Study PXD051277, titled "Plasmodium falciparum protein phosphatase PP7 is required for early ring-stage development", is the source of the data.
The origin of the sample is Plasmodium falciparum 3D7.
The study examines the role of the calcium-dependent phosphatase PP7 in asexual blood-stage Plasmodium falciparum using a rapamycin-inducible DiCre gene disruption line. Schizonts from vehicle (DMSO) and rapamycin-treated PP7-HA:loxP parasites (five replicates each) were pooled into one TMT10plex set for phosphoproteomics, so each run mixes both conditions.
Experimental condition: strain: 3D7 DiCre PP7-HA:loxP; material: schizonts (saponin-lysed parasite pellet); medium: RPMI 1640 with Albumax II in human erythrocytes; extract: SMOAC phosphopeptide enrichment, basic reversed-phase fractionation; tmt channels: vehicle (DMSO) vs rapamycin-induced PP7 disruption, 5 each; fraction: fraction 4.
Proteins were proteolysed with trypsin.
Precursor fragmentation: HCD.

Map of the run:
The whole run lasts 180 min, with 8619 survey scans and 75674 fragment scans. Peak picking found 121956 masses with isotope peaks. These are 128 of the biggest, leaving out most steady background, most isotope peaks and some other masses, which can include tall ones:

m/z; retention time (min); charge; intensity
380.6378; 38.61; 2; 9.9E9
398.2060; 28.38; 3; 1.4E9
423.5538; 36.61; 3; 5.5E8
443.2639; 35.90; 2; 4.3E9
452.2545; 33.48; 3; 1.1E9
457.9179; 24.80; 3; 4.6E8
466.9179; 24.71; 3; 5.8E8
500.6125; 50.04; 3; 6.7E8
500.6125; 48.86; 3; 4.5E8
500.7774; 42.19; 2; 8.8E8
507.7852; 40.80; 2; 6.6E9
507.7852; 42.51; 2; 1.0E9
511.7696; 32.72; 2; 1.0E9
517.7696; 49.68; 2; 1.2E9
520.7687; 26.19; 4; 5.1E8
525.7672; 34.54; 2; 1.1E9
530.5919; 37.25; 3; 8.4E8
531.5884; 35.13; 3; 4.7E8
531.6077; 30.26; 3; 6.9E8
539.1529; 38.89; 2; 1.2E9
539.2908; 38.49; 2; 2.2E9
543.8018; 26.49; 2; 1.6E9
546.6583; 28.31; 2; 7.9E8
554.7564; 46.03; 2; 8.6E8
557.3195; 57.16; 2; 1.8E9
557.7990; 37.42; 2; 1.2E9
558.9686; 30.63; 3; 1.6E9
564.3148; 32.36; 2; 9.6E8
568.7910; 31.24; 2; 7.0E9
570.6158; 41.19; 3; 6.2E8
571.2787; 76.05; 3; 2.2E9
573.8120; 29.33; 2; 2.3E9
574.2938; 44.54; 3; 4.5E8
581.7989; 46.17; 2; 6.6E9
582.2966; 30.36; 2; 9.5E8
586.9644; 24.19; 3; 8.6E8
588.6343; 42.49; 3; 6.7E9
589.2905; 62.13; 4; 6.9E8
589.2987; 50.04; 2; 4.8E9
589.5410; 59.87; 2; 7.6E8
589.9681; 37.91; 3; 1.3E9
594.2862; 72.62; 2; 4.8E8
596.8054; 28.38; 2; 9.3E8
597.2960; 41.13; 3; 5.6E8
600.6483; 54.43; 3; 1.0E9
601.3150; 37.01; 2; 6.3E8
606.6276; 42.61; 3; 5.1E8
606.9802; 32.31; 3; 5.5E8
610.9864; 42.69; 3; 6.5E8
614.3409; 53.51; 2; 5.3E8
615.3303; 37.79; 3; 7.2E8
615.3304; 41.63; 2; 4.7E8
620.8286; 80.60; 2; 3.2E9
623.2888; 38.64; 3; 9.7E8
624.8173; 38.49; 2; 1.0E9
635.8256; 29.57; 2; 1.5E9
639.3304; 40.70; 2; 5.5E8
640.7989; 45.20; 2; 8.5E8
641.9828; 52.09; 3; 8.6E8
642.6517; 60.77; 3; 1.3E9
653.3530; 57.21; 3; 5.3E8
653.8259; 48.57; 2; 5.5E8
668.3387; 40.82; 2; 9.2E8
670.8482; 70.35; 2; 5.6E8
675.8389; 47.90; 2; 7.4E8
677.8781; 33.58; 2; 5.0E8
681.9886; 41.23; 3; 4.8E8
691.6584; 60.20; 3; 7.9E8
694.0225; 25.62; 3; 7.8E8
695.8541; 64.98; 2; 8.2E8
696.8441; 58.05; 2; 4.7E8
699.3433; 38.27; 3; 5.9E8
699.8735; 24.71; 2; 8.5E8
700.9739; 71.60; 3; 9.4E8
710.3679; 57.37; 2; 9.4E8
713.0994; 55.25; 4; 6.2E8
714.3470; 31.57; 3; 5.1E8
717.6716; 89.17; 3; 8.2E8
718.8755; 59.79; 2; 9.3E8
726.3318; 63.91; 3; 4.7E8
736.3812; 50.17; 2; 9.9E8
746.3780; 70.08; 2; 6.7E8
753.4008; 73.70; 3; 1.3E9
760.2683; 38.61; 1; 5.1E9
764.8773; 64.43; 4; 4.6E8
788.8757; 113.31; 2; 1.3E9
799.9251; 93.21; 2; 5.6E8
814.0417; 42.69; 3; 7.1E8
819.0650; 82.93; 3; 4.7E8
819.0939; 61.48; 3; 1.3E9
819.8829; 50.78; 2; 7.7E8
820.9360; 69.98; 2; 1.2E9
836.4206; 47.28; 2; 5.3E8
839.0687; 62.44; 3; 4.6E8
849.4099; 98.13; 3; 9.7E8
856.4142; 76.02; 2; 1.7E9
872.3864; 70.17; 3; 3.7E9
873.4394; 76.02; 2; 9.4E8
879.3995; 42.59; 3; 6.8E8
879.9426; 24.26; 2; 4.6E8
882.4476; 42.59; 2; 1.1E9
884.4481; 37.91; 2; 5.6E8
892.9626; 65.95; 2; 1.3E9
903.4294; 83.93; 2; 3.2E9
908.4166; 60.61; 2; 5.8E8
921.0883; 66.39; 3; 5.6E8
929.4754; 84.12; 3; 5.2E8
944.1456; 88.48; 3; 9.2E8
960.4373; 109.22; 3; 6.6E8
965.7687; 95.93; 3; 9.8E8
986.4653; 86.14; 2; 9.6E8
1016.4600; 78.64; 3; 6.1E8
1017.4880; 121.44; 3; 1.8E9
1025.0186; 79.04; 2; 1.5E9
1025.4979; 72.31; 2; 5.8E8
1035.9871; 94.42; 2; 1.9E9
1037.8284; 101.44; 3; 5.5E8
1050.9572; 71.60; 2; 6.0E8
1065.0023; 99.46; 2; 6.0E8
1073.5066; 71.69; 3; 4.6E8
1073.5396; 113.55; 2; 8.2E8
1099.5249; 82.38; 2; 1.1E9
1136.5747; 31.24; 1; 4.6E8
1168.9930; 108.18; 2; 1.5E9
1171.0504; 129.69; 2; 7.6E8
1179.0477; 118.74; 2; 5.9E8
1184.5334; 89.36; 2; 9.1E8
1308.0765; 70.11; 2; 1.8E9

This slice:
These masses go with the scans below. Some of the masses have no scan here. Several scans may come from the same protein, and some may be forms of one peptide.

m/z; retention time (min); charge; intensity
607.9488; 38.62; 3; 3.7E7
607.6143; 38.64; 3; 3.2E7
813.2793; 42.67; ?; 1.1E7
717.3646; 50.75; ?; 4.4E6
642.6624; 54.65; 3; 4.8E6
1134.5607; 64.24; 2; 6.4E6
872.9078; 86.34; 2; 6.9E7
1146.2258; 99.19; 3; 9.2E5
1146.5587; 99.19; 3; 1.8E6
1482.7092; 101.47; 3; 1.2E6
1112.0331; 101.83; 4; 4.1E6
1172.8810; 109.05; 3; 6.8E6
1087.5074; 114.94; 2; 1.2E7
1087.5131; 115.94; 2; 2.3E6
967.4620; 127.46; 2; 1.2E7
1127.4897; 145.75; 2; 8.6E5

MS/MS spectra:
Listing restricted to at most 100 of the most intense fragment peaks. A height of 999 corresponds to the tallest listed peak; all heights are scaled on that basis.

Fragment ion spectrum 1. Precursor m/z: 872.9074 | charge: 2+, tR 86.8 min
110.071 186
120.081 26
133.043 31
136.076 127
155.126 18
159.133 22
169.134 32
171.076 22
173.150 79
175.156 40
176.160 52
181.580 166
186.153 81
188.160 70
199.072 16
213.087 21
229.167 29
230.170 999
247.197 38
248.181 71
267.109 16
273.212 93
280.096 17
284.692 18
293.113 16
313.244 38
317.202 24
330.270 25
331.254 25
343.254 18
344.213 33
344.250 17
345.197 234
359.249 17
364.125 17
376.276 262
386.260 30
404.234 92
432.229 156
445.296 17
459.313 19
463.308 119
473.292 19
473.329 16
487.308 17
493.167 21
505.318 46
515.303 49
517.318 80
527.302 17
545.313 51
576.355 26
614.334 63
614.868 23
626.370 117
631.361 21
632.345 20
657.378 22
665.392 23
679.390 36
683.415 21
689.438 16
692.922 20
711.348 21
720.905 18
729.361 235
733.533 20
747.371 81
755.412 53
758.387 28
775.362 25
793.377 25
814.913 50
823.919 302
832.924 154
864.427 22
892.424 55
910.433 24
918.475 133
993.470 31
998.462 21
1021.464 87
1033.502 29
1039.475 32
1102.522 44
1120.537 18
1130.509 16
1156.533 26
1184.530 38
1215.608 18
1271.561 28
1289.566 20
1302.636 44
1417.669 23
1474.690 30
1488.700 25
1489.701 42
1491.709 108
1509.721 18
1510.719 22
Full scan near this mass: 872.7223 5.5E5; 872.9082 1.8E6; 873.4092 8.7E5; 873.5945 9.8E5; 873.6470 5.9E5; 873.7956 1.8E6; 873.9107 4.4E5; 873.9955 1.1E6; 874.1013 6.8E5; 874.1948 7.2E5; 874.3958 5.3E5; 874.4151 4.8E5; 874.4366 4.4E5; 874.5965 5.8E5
Labelled peaks: 376.276 = y1 +K(tmt) | 463.308 = y2 +S | 626.370 = y3 +Y | 755.412 = y4 +E | 918.475 = y5 +Y | 1033.502 = y6 +D | 345.197 = b1 +(tmt)-D | 432.229 = b2 +S | 545.313 = b3 +L | 359.249 = y1-NH3 | 445.296 = y2-H2O | 1102.522 = y7-H3PO4 | 1215.608 = y8-H3PO4 | 1302.636 = y9-H3PO4 | 527.302 = b3-H2O | 614.334 = b4-H3PO4 | 729.361 = b5-H3PO4 | 892.424 = b6-H3PO4 | 1021.464 = b7-H3PO4 | 1184.530 = b8-H3PO4 | 1271.561 = b9-H3PO4 | 317.202 = a1 | 404.234 = a2 | 517.318 = a3 | 823.919 = precursor-H3PO4++ | 136.076 = immonium Y | 230.170 = cleaved tag
Rank 1: (tmt)-DSLS(ph)DYEYSK(tmt) - 99%
Source protein: Sox C-terminal domain-containing protein (PF3D7_1138000, Q8IHY4)

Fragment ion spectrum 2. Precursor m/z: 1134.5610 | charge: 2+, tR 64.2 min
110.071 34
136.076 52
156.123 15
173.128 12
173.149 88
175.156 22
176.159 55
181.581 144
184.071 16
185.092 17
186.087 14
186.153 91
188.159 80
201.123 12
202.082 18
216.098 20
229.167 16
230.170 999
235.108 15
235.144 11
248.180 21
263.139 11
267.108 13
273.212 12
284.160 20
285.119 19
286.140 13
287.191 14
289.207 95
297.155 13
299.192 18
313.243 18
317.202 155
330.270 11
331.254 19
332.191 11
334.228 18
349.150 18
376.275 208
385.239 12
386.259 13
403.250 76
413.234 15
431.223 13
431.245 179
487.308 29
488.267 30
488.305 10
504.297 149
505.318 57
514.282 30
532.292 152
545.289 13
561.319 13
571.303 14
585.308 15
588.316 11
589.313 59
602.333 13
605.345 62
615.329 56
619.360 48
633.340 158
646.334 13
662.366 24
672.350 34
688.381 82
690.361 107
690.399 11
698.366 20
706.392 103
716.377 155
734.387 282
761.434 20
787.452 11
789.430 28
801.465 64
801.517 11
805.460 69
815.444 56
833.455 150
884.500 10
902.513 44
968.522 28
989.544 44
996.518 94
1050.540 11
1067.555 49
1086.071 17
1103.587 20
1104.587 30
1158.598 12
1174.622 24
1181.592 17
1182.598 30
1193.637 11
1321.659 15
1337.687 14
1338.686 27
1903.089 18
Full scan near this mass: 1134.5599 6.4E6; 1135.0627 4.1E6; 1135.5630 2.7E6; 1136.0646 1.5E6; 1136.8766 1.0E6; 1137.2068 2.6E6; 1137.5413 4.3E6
Labelled peaks: 376.275 = y1 +K(tmt) | 505.318 = y2 +E | 619.360 = y3 +N | 317.202 = b1 +(tmt)-S | 431.245 = b2 +N | 532.292 = b3 +T | 633.340 = b4 +T | 734.387 = b5 +T | 833.455 = b6 +V | 996.518 = b7 +Y | 1067.555 = b8 +A | 1181.592 = b9 +N | 487.308 = y2-H2O | 602.333 = y3-NH3 | 688.381 = y4-H3PO4 | 801.465 = y5-H3PO4 | 902.513 = y6-H3PO4 | 989.544 = y7-H3PO4 | 1103.587 = y8-H3PO4 | 1174.622 = y9-H3PO4 | 1337.687 = y10-H3PO4 | 413.234 = b2-H2O | 514.282 = b3-H2O | 615.329 = b4-H2O | 716.377 = b5-H2O | 815.444 = b6-H2O | 289.207 = a1 | 403.250 = a2 | 504.297 = a3 | 605.345 = a4 | 706.392 = a5 | 805.460 = a6 | 968.522 = a7 | 173.128 = internal TV-CO | 184.071 = internal NS-H2O | 186.087 = internal AN | 201.123 = internal TV | 202.082 = internal NS | 216.098 = internal NT | 235.108 = internal YA | 235.144 = internal VY-CO | 263.139 = internal VY | 349.150 = internal YAN | 136.076 = immonium Y | 230.170 = cleaved tag
Rank 1: (tmt)-SNTTTVYANSTLS(ph)NEK(tmt) - 45% or (tmt)-SNTTTVYANST(ph)LSNEK(tmt) - 45% or (tmt)-SNTTTVYANS(ph)TLSNEK(tmt) - 5%
Source protein: Sox C-terminal domain-containing protein (PF3D7_1138000, Q8IHY4)

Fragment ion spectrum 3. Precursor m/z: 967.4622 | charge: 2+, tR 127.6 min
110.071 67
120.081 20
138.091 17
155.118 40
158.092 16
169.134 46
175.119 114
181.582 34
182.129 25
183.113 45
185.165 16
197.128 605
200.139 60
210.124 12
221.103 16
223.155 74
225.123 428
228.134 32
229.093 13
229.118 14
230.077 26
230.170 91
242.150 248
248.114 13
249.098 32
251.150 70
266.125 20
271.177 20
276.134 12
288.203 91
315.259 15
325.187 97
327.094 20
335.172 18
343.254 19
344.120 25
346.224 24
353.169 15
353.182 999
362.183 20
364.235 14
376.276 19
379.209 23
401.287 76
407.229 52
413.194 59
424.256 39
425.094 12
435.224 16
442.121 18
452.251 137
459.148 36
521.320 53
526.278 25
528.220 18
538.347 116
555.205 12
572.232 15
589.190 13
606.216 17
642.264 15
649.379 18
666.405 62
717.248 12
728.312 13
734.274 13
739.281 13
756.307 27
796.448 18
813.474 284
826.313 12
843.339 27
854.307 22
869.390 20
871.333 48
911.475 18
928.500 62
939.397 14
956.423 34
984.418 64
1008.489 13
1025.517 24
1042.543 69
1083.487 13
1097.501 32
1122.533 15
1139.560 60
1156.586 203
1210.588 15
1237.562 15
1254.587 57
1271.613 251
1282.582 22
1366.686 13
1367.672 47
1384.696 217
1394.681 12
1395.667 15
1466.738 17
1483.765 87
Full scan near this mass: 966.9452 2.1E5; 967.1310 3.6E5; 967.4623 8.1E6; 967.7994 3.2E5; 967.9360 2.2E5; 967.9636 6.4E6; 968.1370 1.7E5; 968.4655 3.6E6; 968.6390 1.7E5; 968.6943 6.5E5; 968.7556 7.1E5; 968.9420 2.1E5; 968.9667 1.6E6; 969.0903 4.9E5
Labelled peaks: 175.119 = y1 +R | 288.203 = y2 +L | 401.287 = y3 +I | 538.347 = y4 +H | 666.405 = y5 +Q | 813.474 = y6 +F | 928.500 = y7 +D | 1042.543 = y8 +N | 1156.586 = y9 +N | 1271.613 = y10 +D | 1384.696 = y11 +I | 1483.765 = y12 +V | 158.092 = y1-NH3 | 271.177 = y2-NH3 | 521.320 = y4-NH3 | 649.379 = y5-NH3 | 796.448 = y6-NH3 | 911.475 = y7-NH3 | 1025.517 = y8-NH3 | 1139.560 = y9-NH3 | 1254.587 = y10-NH3 | 1366.686 = y11-H2O | 1367.672 = y11-NH3 | 1466.738 = y12-NH3 | 225.123 = b2-H3PO4 | 353.182 = b3-H3PO4 | 452.251 = b4-H3PO4 | 200.139 = internal QV-CO | 223.155 = internal HI-CO | 228.134 = internal QV | 229.093 = internal NN | 229.118 = internal ID | 230.077 = internal DN | 242.150 = internal LQ | 251.150 = internal HI | 266.125 = internal QH | 276.134 = internal FQ | 344.120 = internal DNN | 364.235 = internal HIL | 379.209 = internal QHI | 413.194 = internal FQH | 459.148 = internal DNND | 526.278 = internal FQHI | 528.220 = internal DFQH | 110.071 = immonium H | 120.081 = immonium F
Rank 1: (ac)-S(ph)LQVIDNNDFQHILR - 99%
Source protein: 40S ribosomal protein S18, putative (PF3D7_1126200, Q8IIA2)

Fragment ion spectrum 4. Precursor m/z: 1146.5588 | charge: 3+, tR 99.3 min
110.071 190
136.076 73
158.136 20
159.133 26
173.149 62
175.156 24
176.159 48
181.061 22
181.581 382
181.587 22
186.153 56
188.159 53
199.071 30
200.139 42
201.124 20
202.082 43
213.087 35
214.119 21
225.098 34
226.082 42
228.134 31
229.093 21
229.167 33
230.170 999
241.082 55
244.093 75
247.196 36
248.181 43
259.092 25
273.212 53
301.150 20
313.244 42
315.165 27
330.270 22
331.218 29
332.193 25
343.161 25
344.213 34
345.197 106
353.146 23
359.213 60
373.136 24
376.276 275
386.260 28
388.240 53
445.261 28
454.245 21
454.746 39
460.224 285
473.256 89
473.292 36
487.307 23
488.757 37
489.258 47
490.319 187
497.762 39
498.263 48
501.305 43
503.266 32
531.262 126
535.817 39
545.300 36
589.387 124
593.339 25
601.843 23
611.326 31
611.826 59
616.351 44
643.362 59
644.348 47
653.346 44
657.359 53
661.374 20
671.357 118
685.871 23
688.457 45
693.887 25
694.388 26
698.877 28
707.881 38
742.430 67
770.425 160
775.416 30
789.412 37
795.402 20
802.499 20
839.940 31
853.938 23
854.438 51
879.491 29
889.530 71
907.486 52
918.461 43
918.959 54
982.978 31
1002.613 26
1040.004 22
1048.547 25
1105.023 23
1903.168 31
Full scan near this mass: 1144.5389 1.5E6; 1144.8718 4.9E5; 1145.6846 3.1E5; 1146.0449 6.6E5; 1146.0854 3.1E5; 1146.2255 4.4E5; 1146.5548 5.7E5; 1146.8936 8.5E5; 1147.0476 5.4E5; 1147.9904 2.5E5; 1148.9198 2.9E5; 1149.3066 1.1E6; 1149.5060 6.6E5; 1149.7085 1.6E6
Labelled peaks: 376.276 = y1 +K(tmt) | 490.319 = y2 +N | 589.387 = y3 +V | 688.457 = y4 +V | 802.499 = y5 +N | 889.530 = y6 +S | 1002.613 = y7 +I | 345.197 = b1 +(tmt)-D | 460.224 = b2 +D | 531.262 = b3 +A | 644.348 = b4 +I | 501.305 = b5++ +K(tmt) | 473.292 = y2-NH3 | 535.817 = b6-H3PO4++ | 657.359 = b8-H3PO4++ | 707.881 = b9-H3PO4++ | 789.412 = b10-H3PO4++ | 853.938 = b11-H3PO4++ | 918.461 = b12-H3PO4++ | 982.978 = b13-H3PO4++ | 1040.004 = b14-H3PO4++ | 503.266 = a3 | 616.351 = a4 | 301.150 = internal SNV | 315.165 = internal ISN | 373.136 = internal EEN | 136.076 = immonium Y | 230.170 = cleaved tag | 854.438 = b11-H3PO4++ 13C | 918.959 = b12-H3PO4++ 13C
Rank 1: (tmt)-DDAIK(tmt)S(ph)NETYEEENEEISNVVNK(tmt) as its M+1 isotope - 90% or (tmt)-DDAIK(tmt)SNET(ph)YEEENEEISNVVNK(tmt) as its M+1 isotope - 5%
Source protein: Uncharacterized protein (PF3D7_1031800, Q8IJ87)

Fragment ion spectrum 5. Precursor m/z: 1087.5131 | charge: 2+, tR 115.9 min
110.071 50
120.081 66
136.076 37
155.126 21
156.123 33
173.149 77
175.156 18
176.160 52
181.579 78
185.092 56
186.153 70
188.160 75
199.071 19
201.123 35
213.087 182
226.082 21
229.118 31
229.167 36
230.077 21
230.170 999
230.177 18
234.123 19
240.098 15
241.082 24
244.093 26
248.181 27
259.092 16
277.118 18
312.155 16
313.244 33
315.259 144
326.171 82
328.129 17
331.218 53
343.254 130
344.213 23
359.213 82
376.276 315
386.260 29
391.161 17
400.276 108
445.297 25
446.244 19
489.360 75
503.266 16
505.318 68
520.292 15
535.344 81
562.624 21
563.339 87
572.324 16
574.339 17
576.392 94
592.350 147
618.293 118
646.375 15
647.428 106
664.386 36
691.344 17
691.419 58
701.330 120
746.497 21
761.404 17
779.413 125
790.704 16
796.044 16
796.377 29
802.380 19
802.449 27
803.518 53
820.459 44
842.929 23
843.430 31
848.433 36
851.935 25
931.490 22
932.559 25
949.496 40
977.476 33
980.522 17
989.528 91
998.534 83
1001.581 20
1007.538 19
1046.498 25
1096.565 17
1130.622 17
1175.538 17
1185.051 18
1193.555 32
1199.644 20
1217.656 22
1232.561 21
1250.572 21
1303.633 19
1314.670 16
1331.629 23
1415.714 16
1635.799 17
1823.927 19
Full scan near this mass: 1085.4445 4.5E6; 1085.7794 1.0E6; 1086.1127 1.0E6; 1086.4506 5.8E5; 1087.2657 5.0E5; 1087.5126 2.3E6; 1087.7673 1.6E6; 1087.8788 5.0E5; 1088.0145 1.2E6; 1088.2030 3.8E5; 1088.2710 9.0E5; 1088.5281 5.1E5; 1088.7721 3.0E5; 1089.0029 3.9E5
Labelled peaks: 376.276 = y1 +K(tmt) | 489.360 = y2 +I | 576.392 = y3 +S | 647.428 = y4 +A | 746.497 = y5 +V | 803.518 = y6 +G | 932.559 = y7 +E | 343.254 = b1 +(tmt)-I | 400.276 = b2 +G | 563.339 = b3 +Y | 664.386 = b4 +T | 779.413 = b5 +D | 1001.581 = y8-H3PO4 | 1130.622 = y9-H3PO4 | 646.375 = b4-H2O | 761.404 = b5-H2O | 848.433 = b6-H3PO4 | 977.476 = b7-H3PO4 | 315.259 = a1 | 535.344 = a3 | 136.076 = immonium Y | 230.170 = cleaved tag
Rank 1: (tmt)-IGYTDS(ph)ES(ph)EGVASIK(tmt) - 90%
Source protein: Sox C-terminal domain-containing protein (PF3D7_1138000, Q8IHY4)

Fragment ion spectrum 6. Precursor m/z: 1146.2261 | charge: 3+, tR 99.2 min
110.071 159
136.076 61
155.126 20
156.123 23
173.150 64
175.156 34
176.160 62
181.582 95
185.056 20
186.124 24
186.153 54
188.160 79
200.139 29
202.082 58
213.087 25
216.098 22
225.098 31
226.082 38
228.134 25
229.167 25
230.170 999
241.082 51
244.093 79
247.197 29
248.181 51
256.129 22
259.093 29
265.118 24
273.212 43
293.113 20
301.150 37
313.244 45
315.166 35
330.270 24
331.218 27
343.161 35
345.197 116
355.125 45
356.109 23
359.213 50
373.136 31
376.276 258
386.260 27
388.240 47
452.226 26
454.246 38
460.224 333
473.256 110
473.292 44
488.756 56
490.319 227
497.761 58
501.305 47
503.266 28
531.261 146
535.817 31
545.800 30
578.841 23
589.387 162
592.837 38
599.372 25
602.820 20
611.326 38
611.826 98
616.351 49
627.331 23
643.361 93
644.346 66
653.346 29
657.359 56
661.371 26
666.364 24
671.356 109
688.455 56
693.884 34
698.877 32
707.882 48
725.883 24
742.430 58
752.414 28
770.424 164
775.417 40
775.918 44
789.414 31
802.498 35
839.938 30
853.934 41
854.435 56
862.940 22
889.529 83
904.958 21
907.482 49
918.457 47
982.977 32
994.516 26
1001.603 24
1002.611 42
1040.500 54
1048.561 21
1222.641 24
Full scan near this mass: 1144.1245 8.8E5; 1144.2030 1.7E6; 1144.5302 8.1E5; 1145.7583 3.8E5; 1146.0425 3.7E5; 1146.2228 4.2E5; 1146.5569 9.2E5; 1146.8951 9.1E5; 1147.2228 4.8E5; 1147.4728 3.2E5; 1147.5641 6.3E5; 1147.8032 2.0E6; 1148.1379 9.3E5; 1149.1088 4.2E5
Labelled peaks: 376.276 = y1 +K(tmt) | 490.319 = y2 +N | 589.387 = y3 +V | 688.455 = y4 +V | 802.498 = y5 +N | 889.529 = y6 +S | 1002.611 = y7 +I | 345.197 = b1 +(tmt)-D | 460.224 = b2 +D | 531.261 = b3 +A | 644.346 = b4 +I | 1001.603 = b5 +K(tmt) | 501.305 = b5++ | 473.292 = y2-NH3 | 535.817 = b6-H3PO4++ | 592.837 = b7-H3PO4++ | 657.359 = b8-H3PO4++ | 707.882 = b9-H3PO4++ | 789.414 = b10-H3PO4++ | 853.934 = b11-H3PO4++ | 918.457 = b12-H3PO4++ | 982.977 = b13-H3PO4++ | 503.266 = a3 | 616.351 = a4 | 301.150 = internal SNV | 315.166 = internal ISN | 355.125 = internal EEN-H2O | 373.136 = internal EEN | 136.076 = immonium Y | 230.170 = cleaved tag | 854.435 = b11-H3PO4++ 13C
Rank 1: (tmt)-DDAIK(tmt)S(ph)NETYEEENEEISNVVNK(tmt) - 98%
Source protein: Uncharacterized protein (PF3D7_1031800, Q8IJ87)

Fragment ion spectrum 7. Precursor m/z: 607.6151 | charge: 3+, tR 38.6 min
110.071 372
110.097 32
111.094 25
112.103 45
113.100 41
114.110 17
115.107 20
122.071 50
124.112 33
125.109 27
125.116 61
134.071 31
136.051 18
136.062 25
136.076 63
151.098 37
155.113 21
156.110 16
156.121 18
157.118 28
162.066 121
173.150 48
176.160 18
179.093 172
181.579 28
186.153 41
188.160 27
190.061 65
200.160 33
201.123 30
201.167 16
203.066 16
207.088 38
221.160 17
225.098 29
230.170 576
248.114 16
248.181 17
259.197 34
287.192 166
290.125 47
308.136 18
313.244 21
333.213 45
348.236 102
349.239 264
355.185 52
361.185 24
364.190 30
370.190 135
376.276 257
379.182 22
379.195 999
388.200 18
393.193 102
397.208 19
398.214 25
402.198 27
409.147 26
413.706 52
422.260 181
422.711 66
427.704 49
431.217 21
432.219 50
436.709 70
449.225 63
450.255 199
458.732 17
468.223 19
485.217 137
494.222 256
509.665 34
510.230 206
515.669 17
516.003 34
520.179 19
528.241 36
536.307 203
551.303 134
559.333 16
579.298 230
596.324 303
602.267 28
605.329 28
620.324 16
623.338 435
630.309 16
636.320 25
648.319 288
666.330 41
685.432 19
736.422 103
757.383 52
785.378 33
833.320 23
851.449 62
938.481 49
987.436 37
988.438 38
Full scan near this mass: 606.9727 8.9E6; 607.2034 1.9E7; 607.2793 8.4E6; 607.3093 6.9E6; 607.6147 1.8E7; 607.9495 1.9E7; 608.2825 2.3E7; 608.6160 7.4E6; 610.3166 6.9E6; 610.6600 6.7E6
Labelled peaks: 376.276 = y1 +K(tmt) | 536.307 = y2 +C(cam) | 623.338 = y3 +S | 736.422 = y4 +I | 851.449 = y5 +D | 938.481 = y6 +S | 287.192 = b1 +(tmt)-G | 450.255 = b2 +Y | 579.298 = b3 +E | 605.329 = y3-H2O | 648.319 = b4-H3PO4 | 785.378 = b5-H3PO4 | 393.193 = b5-H3PO4++ | 436.709 = b6-H3PO4++ | 987.436 = b7-H3PO4 | 494.222 = b7-H3PO4++ | 259.197 = a1 | 422.260 = a2 | 551.303 = a3 | 110.071 = immonium H | 136.076 = immonium Y | 230.170 = cleaved tag | 988.438 = b7-H3PO4 13C
Rank 1: (tmt)-GYES(ph)HSDISC(cam)K(tmt) - 75% or (tmt)-GYESHS(ph)DISC(cam)K(tmt) - 20%
Source protein: Sox C-terminal domain-containing protein (PF3D7_1138000, Q8IHY4)

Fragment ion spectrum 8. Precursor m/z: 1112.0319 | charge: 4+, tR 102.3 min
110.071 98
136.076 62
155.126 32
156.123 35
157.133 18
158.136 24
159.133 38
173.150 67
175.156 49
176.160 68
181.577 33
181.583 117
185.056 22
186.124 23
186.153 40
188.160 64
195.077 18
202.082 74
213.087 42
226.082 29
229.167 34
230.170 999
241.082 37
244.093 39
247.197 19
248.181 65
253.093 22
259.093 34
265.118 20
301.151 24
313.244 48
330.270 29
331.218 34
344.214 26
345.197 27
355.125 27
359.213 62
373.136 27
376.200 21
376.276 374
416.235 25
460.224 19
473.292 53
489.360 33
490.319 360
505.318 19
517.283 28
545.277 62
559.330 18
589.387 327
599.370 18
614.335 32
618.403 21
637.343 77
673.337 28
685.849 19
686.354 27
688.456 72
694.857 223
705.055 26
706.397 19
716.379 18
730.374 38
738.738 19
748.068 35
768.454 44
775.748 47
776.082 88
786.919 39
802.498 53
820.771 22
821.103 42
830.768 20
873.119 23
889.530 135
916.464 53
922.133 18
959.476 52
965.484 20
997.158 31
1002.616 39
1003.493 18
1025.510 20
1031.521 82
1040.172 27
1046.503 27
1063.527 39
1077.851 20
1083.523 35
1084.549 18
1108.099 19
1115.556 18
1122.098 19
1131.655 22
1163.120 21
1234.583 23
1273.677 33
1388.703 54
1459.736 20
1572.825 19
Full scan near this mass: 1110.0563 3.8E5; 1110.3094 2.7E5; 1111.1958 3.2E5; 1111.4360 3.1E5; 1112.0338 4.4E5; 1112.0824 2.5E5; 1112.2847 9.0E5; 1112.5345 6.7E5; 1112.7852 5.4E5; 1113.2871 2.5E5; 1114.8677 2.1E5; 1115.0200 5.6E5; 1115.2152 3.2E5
Labelled peaks: 376.276 = y1 +K(tmt) | 490.319 = y2 +N | 589.387 = y3 +V | 688.456 = y4 +V | 802.498 = y5 +N | 889.530 = y6 +S | 1002.616 = y7 +I | 1131.655 = y8 +E | 359.213 = b1 +(tmt)-E | 416.235 = b2 +G | 545.277 = b3 +E | 673.337 = b4 +Q | 1273.677 = b7 +QK(tmt)D | 637.343 = b7++ | 1388.703 = b8 +D | 694.857 = b8++ | 1459.736 = b9 +A | 730.374 = b9++ | 1572.825 = b10 +I | 786.919 = b10++ | 473.292 = y2-NH3 | 685.849 = b8-H2O++ | 331.218 = a1 | 517.283 = a3 | 301.151 = internal SNV | 355.125 = internal EEN-H2O | 373.136 = internal EEN | 716.379 = internal QK(tmt)DD | 136.076 = immonium Y | 230.170 = cleaved tag | 686.354 = b8-H2O++ 13C
Rank 1: (tmt)-EGEQQK(tmt)DDAIK(tmt)S(ph)NET(ph)YEEENEEISNVVNK(tmt) - 40% or (tmt)-EGEQQK(tmt)DDAIK(tmt)S(ph)NETY(ph)EEENEEISNVVNK(tmt) - 35% or (tmt)-EGEQQK(tmt)DDAIK(tmt)SNET(ph)Y(ph)EEENEEISNVVNK(tmt) - 20%
Source protein: Uncharacterized protein (PF3D7_1031800, Q8IJ87)

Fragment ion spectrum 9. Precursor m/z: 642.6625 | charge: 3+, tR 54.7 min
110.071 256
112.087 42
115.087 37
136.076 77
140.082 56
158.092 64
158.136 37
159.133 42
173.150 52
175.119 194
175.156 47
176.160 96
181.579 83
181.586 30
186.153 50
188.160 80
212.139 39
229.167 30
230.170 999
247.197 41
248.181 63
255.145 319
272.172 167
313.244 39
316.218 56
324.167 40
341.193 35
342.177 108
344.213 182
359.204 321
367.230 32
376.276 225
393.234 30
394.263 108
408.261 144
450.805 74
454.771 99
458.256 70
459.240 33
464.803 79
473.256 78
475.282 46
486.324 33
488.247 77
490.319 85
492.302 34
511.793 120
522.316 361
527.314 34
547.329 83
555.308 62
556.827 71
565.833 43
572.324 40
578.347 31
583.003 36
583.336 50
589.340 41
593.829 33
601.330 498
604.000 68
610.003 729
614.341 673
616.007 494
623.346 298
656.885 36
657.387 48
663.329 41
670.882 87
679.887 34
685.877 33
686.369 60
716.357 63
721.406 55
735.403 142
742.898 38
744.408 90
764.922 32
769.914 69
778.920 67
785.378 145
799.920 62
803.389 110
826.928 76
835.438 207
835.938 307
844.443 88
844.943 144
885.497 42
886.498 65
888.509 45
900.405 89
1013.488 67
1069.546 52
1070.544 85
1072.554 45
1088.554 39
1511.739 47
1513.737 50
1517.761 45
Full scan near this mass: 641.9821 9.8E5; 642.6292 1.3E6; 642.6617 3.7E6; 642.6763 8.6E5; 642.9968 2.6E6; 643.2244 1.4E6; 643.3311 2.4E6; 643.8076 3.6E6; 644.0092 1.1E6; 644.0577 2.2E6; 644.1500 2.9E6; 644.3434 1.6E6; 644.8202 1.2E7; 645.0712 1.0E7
Labelled peaks: 175.119 = y1 +R | 272.172 = y2 +P | 359.204 = y3 +S | 488.247 = y4 +E | 601.330 = y5 +I | 716.357 = y6 +D | 344.213 = b1 +(tmt)-N | 458.256 = b2 +N | 408.261 = b3++ +K(tmt) | 464.803 = b4++ +L | 522.316 = b5++ +D | 663.329 = b7++ +S(ph)D | 158.092 = y1-NH3 | 255.145 = y2-NH3 | 341.193 = y3-H2O | 342.177 = y3-NH3 | 785.378 = y7-H3PO4 | 900.405 = y8-H3PO4 | 1013.488 = y9-H3PO4 | 685.877 = y10-H3PO4++ | 742.898 = y11-H3PO4++ | 556.827 = b6-H3PO4++ | 614.341 = b7-H3PO4++ | 670.882 = b8-H3PO4++ | 735.403 = b9-H3PO4++ | 778.920 = b10-H3PO4++ | 316.218 = a1 | 610.003 = precursor-H3PO4+++ | 112.087 = immonium R-NH3 | 230.170 = cleaved tag
Rank 1: (tmt)-NNK(tmt)LDS(ph)DIESPR - 99%
Source protein: Sox C-terminal domain-containing protein (PF3D7_1138000, Q8IHY4)

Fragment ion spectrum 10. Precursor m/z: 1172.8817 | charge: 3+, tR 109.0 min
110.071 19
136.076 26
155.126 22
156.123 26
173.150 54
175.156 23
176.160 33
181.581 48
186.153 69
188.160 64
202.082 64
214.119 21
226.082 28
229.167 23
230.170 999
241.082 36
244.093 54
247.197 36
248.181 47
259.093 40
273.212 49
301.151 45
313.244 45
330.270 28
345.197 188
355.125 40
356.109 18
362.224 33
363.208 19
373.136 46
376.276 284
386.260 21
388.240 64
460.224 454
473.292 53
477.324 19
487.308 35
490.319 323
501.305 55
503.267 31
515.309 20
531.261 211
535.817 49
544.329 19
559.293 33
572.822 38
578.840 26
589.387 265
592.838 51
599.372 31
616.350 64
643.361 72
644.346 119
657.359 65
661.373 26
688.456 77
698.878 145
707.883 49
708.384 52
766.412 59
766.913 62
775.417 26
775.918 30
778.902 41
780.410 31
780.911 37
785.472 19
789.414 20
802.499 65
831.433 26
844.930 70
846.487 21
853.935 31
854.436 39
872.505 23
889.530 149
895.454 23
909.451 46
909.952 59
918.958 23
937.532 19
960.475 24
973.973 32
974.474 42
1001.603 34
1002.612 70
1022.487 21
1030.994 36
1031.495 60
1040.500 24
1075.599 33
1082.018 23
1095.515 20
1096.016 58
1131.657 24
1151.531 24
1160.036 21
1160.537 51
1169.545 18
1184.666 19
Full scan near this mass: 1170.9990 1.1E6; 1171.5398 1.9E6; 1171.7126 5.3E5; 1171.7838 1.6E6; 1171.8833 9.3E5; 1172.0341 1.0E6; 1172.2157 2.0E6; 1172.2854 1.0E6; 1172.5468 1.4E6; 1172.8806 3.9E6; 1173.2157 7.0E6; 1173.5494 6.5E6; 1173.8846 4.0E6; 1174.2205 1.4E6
Compared with scan 6, this peptide measures about 79.97 Da heavier. The peaks in common include that scan's b5++, y1, y2, y3, y4, y5, y6 and y7.
Labelled peaks: 376.276 = y1 +K(tmt) | 490.319 = y2 +N | 589.387 = y3 +V | 688.456 = y4 +V | 802.499 = y5 +N | 889.530 = y6 +S | 1002.612 = y7 +I | 1131.657 = y8 +E | 345.197 = b1 +(tmt)-D | 460.224 = b2 +D | 531.261 = b3 +A | 644.346 = b4 +I | 1001.603 = b5 +K(tmt) | 501.305 = b5++ | 473.292 = y2-NH3 | 785.472 = y5-NH3 | 872.505 = y6-NH3 | 535.817 = b6-H3PO4++ | 1184.666 = b7-H3PO4 | 592.838 = b7-H3PO4++ | 657.359 = b8-H3PO4++ | 707.883 = b9-H3PO4++ | 503.267 = a3 | 616.350 = a4 | 202.082 = internal SN | 214.119 = internal NV | 226.082 = internal NE-H2O | 241.082 = internal EE-H2O | 244.093 = internal NE | 259.093 = internal EE | 301.151 = internal SNV | 355.125 = internal EEN-H2O | 373.136 = internal EEN | 136.076 = immonium Y | 230.170 = cleaved tag | 708.384 = b9-H3PO4++ 13C
Rank 1: (tmt)-DDAIK(tmt)S(ph)NETY(ph)EEENEEISNVVNK(tmt) - 90% or (tmt)-DDAIK(tmt)S(ph)NET(ph)YEEENEEISNVVNK(tmt) - 5%
Source protein: Uncharacterized protein (PF3D7_1031800, Q8IJ87)

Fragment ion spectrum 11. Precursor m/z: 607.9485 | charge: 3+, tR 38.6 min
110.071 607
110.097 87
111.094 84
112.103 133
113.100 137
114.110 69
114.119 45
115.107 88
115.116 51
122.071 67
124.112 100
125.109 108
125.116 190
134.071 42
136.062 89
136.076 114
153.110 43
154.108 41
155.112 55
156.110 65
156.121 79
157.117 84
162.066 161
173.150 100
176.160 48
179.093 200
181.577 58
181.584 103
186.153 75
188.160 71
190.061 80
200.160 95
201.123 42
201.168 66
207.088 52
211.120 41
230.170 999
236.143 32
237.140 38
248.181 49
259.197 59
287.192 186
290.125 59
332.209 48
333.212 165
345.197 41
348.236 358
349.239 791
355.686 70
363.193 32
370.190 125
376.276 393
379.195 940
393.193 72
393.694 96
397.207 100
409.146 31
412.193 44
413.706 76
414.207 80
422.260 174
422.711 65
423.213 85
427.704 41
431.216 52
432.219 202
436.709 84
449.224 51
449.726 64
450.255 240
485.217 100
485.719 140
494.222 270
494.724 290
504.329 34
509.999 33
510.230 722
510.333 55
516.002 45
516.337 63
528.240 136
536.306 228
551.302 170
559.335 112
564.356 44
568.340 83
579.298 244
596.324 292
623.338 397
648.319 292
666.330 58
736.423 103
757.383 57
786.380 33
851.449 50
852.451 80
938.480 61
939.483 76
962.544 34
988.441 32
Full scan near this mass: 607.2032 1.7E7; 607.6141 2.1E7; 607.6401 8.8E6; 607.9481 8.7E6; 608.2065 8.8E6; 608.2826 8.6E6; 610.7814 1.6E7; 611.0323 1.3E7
Labelled peaks: 376.276 = y1 +K(tmt) | 536.306 = y2 +C(cam) | 623.338 = y3 +S | 736.423 = y4 +I | 851.449 = y5 +D | 938.480 = y6 +S | 287.192 = b1 +(tmt)-G | 450.255 = b2 +Y | 579.298 = b3 +E | 648.319 = b4-H3PO4 | 393.193 = b5-H3PO4++ | 436.709 = b6-H3PO4++ | 494.222 = b7-H3PO4++ | 259.197 = a1 | 422.260 = a2 | 551.302 = a3 | 110.071 = immonium H | 136.076 = immonium Y | 230.170 = cleaved tag | 393.694 = b5-H3PO4++ 13C | 494.724 = b7-H3PO4++ 13C | 852.451 = y5 13C | 939.483 = y6 13C
Rank 1: (tmt)-GYES(ph)HSDISC(cam)K(tmt) as its M+1 isotope - 90% or (tmt)-GYESHS(ph)DISC(cam)K(tmt) as its M+1 isotope - 5%
Source protein: Sox C-terminal domain-containing protein (PF3D7_1138000, Q8IHY4)

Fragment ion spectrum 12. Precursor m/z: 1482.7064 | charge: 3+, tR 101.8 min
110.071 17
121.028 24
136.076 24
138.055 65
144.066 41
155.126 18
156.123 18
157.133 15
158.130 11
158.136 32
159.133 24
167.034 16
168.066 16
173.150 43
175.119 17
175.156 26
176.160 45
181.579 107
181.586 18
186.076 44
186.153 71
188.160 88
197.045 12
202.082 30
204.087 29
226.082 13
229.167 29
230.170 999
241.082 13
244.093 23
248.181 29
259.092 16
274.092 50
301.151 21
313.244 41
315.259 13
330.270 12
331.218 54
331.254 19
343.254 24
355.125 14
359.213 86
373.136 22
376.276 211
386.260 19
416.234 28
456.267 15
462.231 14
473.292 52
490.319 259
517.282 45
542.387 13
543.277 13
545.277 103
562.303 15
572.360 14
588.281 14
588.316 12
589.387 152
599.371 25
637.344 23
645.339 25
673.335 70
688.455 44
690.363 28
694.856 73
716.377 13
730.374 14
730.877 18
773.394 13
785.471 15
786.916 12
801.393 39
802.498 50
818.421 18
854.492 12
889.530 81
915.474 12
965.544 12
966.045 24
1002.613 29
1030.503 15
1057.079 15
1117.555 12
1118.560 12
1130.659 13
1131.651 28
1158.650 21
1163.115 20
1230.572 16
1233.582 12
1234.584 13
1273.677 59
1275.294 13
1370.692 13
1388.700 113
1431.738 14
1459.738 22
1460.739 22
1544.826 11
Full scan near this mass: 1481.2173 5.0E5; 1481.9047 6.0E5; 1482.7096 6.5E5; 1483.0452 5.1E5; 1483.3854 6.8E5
Labelled peaks: 376.276 = y1 +K(tmt) | 490.319 = y2 +N | 589.387 = y3 +V | 688.455 = y4 +V | 802.498 = y5 +N | 889.530 = y6 +S | 1002.613 = y7 +I | 1131.651 = y8 +E | 359.213 = b1 +(tmt)-E | 416.234 = b2 +G | 545.277 = b3 +E | 673.335 = b4 +Q | 801.393 = b5 +Q | 1158.650 = b6 +K(tmt) | 1273.677 = b7 +D | 637.344 = b7++ | 1388.700 = b8 +D | 694.856 = b8++ | 1459.738 = b9 +A | 730.374 = b9++ | 786.916 = b10++ +I | 965.544 = b11++ +K(tmt) | 473.292 = y2-NH3 | 572.360 = y3-NH3 | 785.471 = y5-NH3 | 1370.692 = b8-H2O | 1057.079 = b13-H3PO4++ | 331.218 = a1 | 517.282 = a3 | 645.339 = a4 | 773.394 = a5 | 1130.659 = a6 | 1431.738 = a9 | 301.151 = internal SNV | 355.125 = internal EEN-H2O | 373.136 = internal EEN | 542.387 = internal AIK(tmt) | 588.316 = internal K(tmt)DD | 716.377 = internal QK(tmt)DD | 136.076 = immonium Y | 230.170 = cleaved tag | 730.877 = b9++ 13C | 966.045 = b11++ 13C | 1460.739 = b9 13C
Rank 1: (tmt)-EGEQQK(tmt)DDAIK(tmt)S(ph)NETY(ph)EEENEEISNVVNK(tmt) as its M+1 isotope - 45% or (tmt)-EGEQQK(tmt)DDAIK(tmt)S(ph)NET(ph)YEEENEEISNVVNK(tmt) as its M+1 isotope - 40% or (tmt)-EGEQQK(tmt)DDAIK(tmt)SNET(ph)Y(ph)EEENEEISNVVNK(tmt) as its M+1 isotope - 10%
Source protein: Uncharacterized protein (PF3D7_1031800, Q8IJ87)

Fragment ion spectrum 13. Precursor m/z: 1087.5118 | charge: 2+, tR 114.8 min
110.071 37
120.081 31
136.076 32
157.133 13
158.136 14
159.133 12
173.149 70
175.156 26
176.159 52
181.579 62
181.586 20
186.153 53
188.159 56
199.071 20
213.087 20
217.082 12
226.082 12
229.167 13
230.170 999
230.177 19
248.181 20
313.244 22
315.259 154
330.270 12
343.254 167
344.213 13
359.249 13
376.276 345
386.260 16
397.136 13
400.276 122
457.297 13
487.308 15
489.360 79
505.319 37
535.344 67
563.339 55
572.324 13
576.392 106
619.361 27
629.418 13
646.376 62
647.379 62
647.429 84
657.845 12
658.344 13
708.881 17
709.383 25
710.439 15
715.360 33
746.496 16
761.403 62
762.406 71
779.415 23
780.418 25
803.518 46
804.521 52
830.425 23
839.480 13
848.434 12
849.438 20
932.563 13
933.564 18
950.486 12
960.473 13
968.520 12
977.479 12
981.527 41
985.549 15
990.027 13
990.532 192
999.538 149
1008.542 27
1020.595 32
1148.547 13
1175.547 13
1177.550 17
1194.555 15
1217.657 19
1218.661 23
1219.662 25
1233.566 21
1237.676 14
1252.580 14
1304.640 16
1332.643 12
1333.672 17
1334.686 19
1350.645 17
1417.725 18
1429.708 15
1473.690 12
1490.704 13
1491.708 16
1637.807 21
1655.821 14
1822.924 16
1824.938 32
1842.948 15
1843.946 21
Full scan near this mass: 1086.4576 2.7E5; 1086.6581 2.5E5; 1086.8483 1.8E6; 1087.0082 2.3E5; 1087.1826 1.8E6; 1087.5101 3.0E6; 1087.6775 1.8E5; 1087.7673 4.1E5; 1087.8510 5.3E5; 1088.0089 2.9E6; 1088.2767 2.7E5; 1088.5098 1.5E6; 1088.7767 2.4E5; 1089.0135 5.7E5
Same precursor as scan 5. A modification may sit on another residue here, which would move the fragments between the two sites. Recurring here: that scan's b3, y1, y2, y3, y4, y5, y6 and y7.
Labelled peaks: 376.276 = y1 +K(tmt) | 489.360 = y2 +I | 576.392 = y3 +S | 647.429 = y4 +A | 746.496 = y5 +V | 803.518 = y6 +G | 932.563 = y7 +E | 343.254 = b1 +(tmt)-I | 400.276 = b2 +G | 563.339 = b3 +Y | 359.249 = y1-NH3 | 629.418 = y4-H2O | 1217.657 = y10-H3PO4 | 646.376 = b4-H3PO4 | 761.403 = b5-H3PO4 | 848.434 = b6-H3PO4 | 977.479 = b7-H3PO4 | 315.259 = a1 | 535.344 = a3 | 136.076 = immonium Y | 230.170 = cleaved tag | 1218.661 = y10-H3PO4 13C | 1219.662 = y10-H3PO4 13C2
Rank 1: (tmt)-IGYT(ph)DSES(ph)EGVASIK(tmt) - 70% or (tmt)-IGYTDS(ph)ES(ph)EGVASIK(tmt) - 25%
Source protein: Sox C-terminal domain-containing protein (PF3D7_1138000, Q8IHY4)

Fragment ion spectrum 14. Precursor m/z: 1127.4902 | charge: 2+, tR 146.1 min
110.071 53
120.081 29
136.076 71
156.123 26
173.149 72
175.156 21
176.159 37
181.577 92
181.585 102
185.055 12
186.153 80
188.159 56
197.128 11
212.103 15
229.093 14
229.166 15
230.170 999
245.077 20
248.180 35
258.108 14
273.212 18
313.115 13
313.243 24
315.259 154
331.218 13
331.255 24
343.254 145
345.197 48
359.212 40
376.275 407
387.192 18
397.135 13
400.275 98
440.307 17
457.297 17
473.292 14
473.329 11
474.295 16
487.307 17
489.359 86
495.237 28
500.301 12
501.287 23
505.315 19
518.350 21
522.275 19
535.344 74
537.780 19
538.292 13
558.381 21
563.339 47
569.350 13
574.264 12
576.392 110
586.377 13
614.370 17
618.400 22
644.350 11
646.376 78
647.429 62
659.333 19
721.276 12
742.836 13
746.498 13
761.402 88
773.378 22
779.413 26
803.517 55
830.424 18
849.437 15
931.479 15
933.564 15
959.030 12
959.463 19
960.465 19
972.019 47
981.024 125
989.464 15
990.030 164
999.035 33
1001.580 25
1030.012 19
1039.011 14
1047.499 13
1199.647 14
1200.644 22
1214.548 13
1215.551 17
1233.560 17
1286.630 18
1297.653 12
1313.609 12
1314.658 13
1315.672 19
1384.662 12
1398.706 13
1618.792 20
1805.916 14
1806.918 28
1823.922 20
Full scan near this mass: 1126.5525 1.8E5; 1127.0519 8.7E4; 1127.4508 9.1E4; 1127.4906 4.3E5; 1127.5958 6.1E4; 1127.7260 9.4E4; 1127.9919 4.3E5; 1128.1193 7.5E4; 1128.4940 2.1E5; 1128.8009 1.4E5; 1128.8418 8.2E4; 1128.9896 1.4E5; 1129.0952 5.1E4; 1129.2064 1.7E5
Against scan 5, the neutral mass is about 79.95 Da heavier. Recurring here: that scan's b2, b3, y1, y2, y3, y4, y5 and y6.
Labelled peaks: 376.275 = y1 +K(tmt) | 489.359 = y2 +I | 576.392 = y3 +S | 647.429 = y4 +A | 746.498 = y5 +V | 803.517 = y6 +G | 343.254 = b1 +(tmt)-I | 400.275 = b2 +G | 563.339 = b3 +Y | 558.381 = y3-H2O | 1001.580 = y8-H3PO4 | 646.376 = b4-H3PO4 | 761.402 = b5-H3PO4 | 315.259 = a1 | 535.344 = a3 | 136.076 = immonium Y | 230.170 = cleaved tag
Rank 1: (tmt)-IGYT(ph)DS(ph)ES(ph)EGVASIK(tmt) - 95%
Source protein: Sox C-terminal domain-containing protein (PF3D7_1138000, Q8IHY4)

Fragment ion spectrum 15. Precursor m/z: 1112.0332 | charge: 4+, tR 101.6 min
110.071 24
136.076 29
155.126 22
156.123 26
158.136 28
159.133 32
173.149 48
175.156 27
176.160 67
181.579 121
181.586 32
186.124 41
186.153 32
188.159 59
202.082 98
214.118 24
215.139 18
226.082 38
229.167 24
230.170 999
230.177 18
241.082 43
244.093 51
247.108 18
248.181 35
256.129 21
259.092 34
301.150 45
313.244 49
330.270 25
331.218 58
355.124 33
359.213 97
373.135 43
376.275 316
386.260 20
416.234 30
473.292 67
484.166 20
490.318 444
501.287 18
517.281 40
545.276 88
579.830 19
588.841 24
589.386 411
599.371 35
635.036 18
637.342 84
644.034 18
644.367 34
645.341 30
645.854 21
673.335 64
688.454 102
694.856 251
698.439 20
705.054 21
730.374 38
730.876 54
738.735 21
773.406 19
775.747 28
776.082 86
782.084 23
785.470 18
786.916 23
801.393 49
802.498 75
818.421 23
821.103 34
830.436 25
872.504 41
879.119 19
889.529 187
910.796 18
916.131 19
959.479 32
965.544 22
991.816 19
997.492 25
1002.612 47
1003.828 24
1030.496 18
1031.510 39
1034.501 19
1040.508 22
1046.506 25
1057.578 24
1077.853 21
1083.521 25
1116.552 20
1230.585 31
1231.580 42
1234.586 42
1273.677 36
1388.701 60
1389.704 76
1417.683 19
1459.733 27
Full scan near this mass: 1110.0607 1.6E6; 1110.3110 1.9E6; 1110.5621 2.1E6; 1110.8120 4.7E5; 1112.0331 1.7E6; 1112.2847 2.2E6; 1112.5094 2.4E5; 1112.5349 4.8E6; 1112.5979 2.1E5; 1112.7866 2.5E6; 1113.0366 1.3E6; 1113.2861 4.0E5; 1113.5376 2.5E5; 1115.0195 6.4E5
Labelled peaks: 376.275 = y1 +K(tmt) | 490.318 = y2 +N | 589.386 = y3 +V | 688.454 = y4 +V | 802.498 = y5 +N | 889.529 = y6 +S | 1002.612 = y7 +I | 359.213 = b1 +(tmt)-E | 416.234 = b2 +G | 545.276 = b3 +E | 673.335 = b4 +Q | 801.393 = b5 +Q | 579.830 = b6++ +K(tmt) | 1273.677 = b7 +D | 637.342 = b7++ | 1388.701 = b8 +D | 694.856 = b8++ | 1459.733 = b9 +A | 730.374 = b9++ | 786.916 = b10++ +I | 965.544 = b11++ +K(tmt) | 644.034 = b11+++ | 473.292 = y2-NH3 | 785.470 = y5-NH3 | 872.504 = y6-NH3 | 331.218 = a1 | 517.281 = a3 | 645.341 = a4 | 186.124 = internal NV-CO | 202.082 = internal SN | 214.118 = internal NV | 226.082 = internal NE-H2O | 241.082 = internal EE-H2O | 244.093 = internal NE | 259.092 = internal EE | 301.150 = internal SNV | 355.124 = internal EEN-H2O | 373.135 = internal EEN | 136.076 = immonium Y | 230.170 = cleaved tag | 644.367 = b11+++ 13C | 730.876 = b9++ 13C | 1389.704 = b8 13C
Rank 1: (tmt)-EGEQQK(tmt)DDAIK(tmt)S(ph)NET(ph)YEEENEEISNVVNK(tmt) - 40% or (tmt)-EGEQQK(tmt)DDAIK(tmt)S(ph)NETY(ph)EEENEEISNVVNK(tmt) - 35% or (tmt)-EGEQQK(tmt)DDAIK(tmt)SNET(ph)Y(ph)EEENEEISNVVNK(tmt) - 25%
Source protein: Uncharacterized protein (PF3D7_1031800, Q8IJ87)

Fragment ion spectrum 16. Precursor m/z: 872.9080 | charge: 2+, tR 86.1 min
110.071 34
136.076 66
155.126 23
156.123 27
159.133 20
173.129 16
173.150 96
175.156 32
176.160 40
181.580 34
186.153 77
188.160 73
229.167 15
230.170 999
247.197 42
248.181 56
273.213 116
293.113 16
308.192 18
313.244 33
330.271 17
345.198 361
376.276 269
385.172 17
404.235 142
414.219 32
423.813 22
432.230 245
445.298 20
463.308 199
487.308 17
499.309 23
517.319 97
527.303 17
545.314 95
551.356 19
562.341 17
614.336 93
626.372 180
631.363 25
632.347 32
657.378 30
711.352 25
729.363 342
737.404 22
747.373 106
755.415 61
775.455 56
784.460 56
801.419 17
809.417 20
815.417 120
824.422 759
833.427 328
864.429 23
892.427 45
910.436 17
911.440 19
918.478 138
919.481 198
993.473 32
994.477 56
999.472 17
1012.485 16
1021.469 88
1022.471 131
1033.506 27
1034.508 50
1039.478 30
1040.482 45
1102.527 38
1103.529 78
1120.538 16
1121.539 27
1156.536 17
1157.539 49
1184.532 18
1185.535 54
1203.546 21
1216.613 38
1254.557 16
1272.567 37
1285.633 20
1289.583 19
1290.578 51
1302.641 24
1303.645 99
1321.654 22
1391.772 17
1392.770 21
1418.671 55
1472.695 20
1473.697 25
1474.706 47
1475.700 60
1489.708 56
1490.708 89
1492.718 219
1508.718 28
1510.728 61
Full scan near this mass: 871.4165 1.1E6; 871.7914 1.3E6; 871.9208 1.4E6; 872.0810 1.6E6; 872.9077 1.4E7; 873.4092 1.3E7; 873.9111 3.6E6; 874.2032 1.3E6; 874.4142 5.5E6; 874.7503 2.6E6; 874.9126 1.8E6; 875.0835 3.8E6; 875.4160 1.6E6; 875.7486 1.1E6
Same precursor as scan 1. Recurring here: scan 1's b2, b3, y1, y2, y3, y4, y5 and y6.
Labelled peaks: 376.276 = y1 +K(tmt) | 463.308 = y2 +S | 626.372 = y3 +Y | 755.415 = y4 +E | 918.478 = y5 +Y | 1033.506 = y6 +D | 345.198 = b1 +(tmt)-D | 432.230 = b2 +S | 545.314 = b3 +L | 445.298 = y2-H2O | 737.404 = y4-H2O | 1102.527 = y7-H3PO4 | 1302.641 = y9-H3PO4 | 414.219 = b2-H2O | 527.303 = b3-H2O | 614.336 = b4-H3PO4 | 729.363 = b5-H3PO4 | 892.427 = b6-H3PO4 | 1021.469 = b7-H3PO4 | 1184.532 = b8-H3PO4 | 404.235 = a2 | 517.319 = a3 | 136.076 = immonium Y | 230.170 = cleaved tag
Rank 1: (tmt)-DSLS(ph)DYEYSK(tmt) - 99%
Source protein: Sox C-terminal domain-containing protein (PF3D7_1138000, Q8IHY4)

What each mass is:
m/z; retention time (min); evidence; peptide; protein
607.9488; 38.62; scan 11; (tmt)-GYES(ph)HSDISC(cam)K(tmt) as its M+1 isotope (site uncertain); Sox C-terminal domain-containing protein (Q8IHY4)
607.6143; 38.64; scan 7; (tmt)-GYES(ph)HSDISC(cam)K(tmt) (site uncertain); Sox C-terminal domain-containing protein (Q8IHY4)
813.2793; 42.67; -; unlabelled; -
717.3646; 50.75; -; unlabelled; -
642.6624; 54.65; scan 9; (tmt)-NNK(tmt)LDS(ph)DIESPR; Sox C-terminal domain-containing protein (Q8IHY4)
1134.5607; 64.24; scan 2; (tmt)-SNTTTVYANSTLS(ph)NEK(tmt) (site uncertain); Sox C-terminal domain-containing protein (Q8IHY4)
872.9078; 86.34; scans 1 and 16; (tmt)-DSLS(ph)DYEYSK(tmt); Sox C-terminal domain-containing protein (Q8IHY4)
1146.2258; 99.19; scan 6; (tmt)-DDAIK(tmt)S(ph)NETYEEENEEISNVVNK(tmt); Uncharacterized protein (Q8IJ87)
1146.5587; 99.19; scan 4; (tmt)-DDAIK(tmt)S(ph)NETYEEENEEISNVVNK(tmt) as its M+1 isotope (site uncertain); Uncharacterized protein (Q8IJ87)
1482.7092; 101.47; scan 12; (tmt)-EGEQQK(tmt)DDAIK(tmt)S(ph)NETY(ph)EEENEEISNVVNK(tmt) as its M+1 isotope (site uncertain); Uncharacterized protein (Q8IJ87)
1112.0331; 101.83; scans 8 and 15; (tmt)-EGEQQK(tmt)DDAIK(tmt)S(ph)NET(ph)YEEENEEISNVVNK(tmt) (site uncertain); Uncharacterized protein (Q8IJ87)
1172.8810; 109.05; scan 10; (tmt)-DDAIK(tmt)S(ph)NETY(ph)EEENEEISNVVNK(tmt) (site uncertain); Uncharacterized protein (Q8IJ87)
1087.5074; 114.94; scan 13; (tmt)-IGYT(ph)DSES(ph)EGVASIK(tmt) (site uncertain); Sox C-terminal domain-containing protein (Q8IHY4)
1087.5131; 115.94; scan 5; (tmt)-IGYTDS(ph)ES(ph)EGVASIK(tmt); Sox C-terminal domain-containing protein (Q8IHY4)
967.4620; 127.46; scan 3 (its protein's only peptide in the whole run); (ac)-S(ph)LQVIDNNDFQHILR; 40S ribosomal protein S18, putative (Q8IIA2) (rests on one peptide)
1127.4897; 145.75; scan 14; (tmt)-IGYT(ph)DS(ph)ES(ph)EGVASIK(tmt); Sox C-terminal domain-containing protein (Q8IHY4)

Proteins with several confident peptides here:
- Scans 1, 2, 5, 7, 9, 11, 13, 14 and 16: 5 peptides of Sox C-terminal domain-containing protein (PF3D7_1138000, Q8IHY4). These scans cover residues 30-55, 94-115 and 529-544 of its 2849 residues.
- Scans 4, 6, 8, 10, 12 and 15: 2 peptides of Uncharacterized protein (PF3D7_1031800, Q8IJ87). These scans cover residues 15-43 of its 425 residues.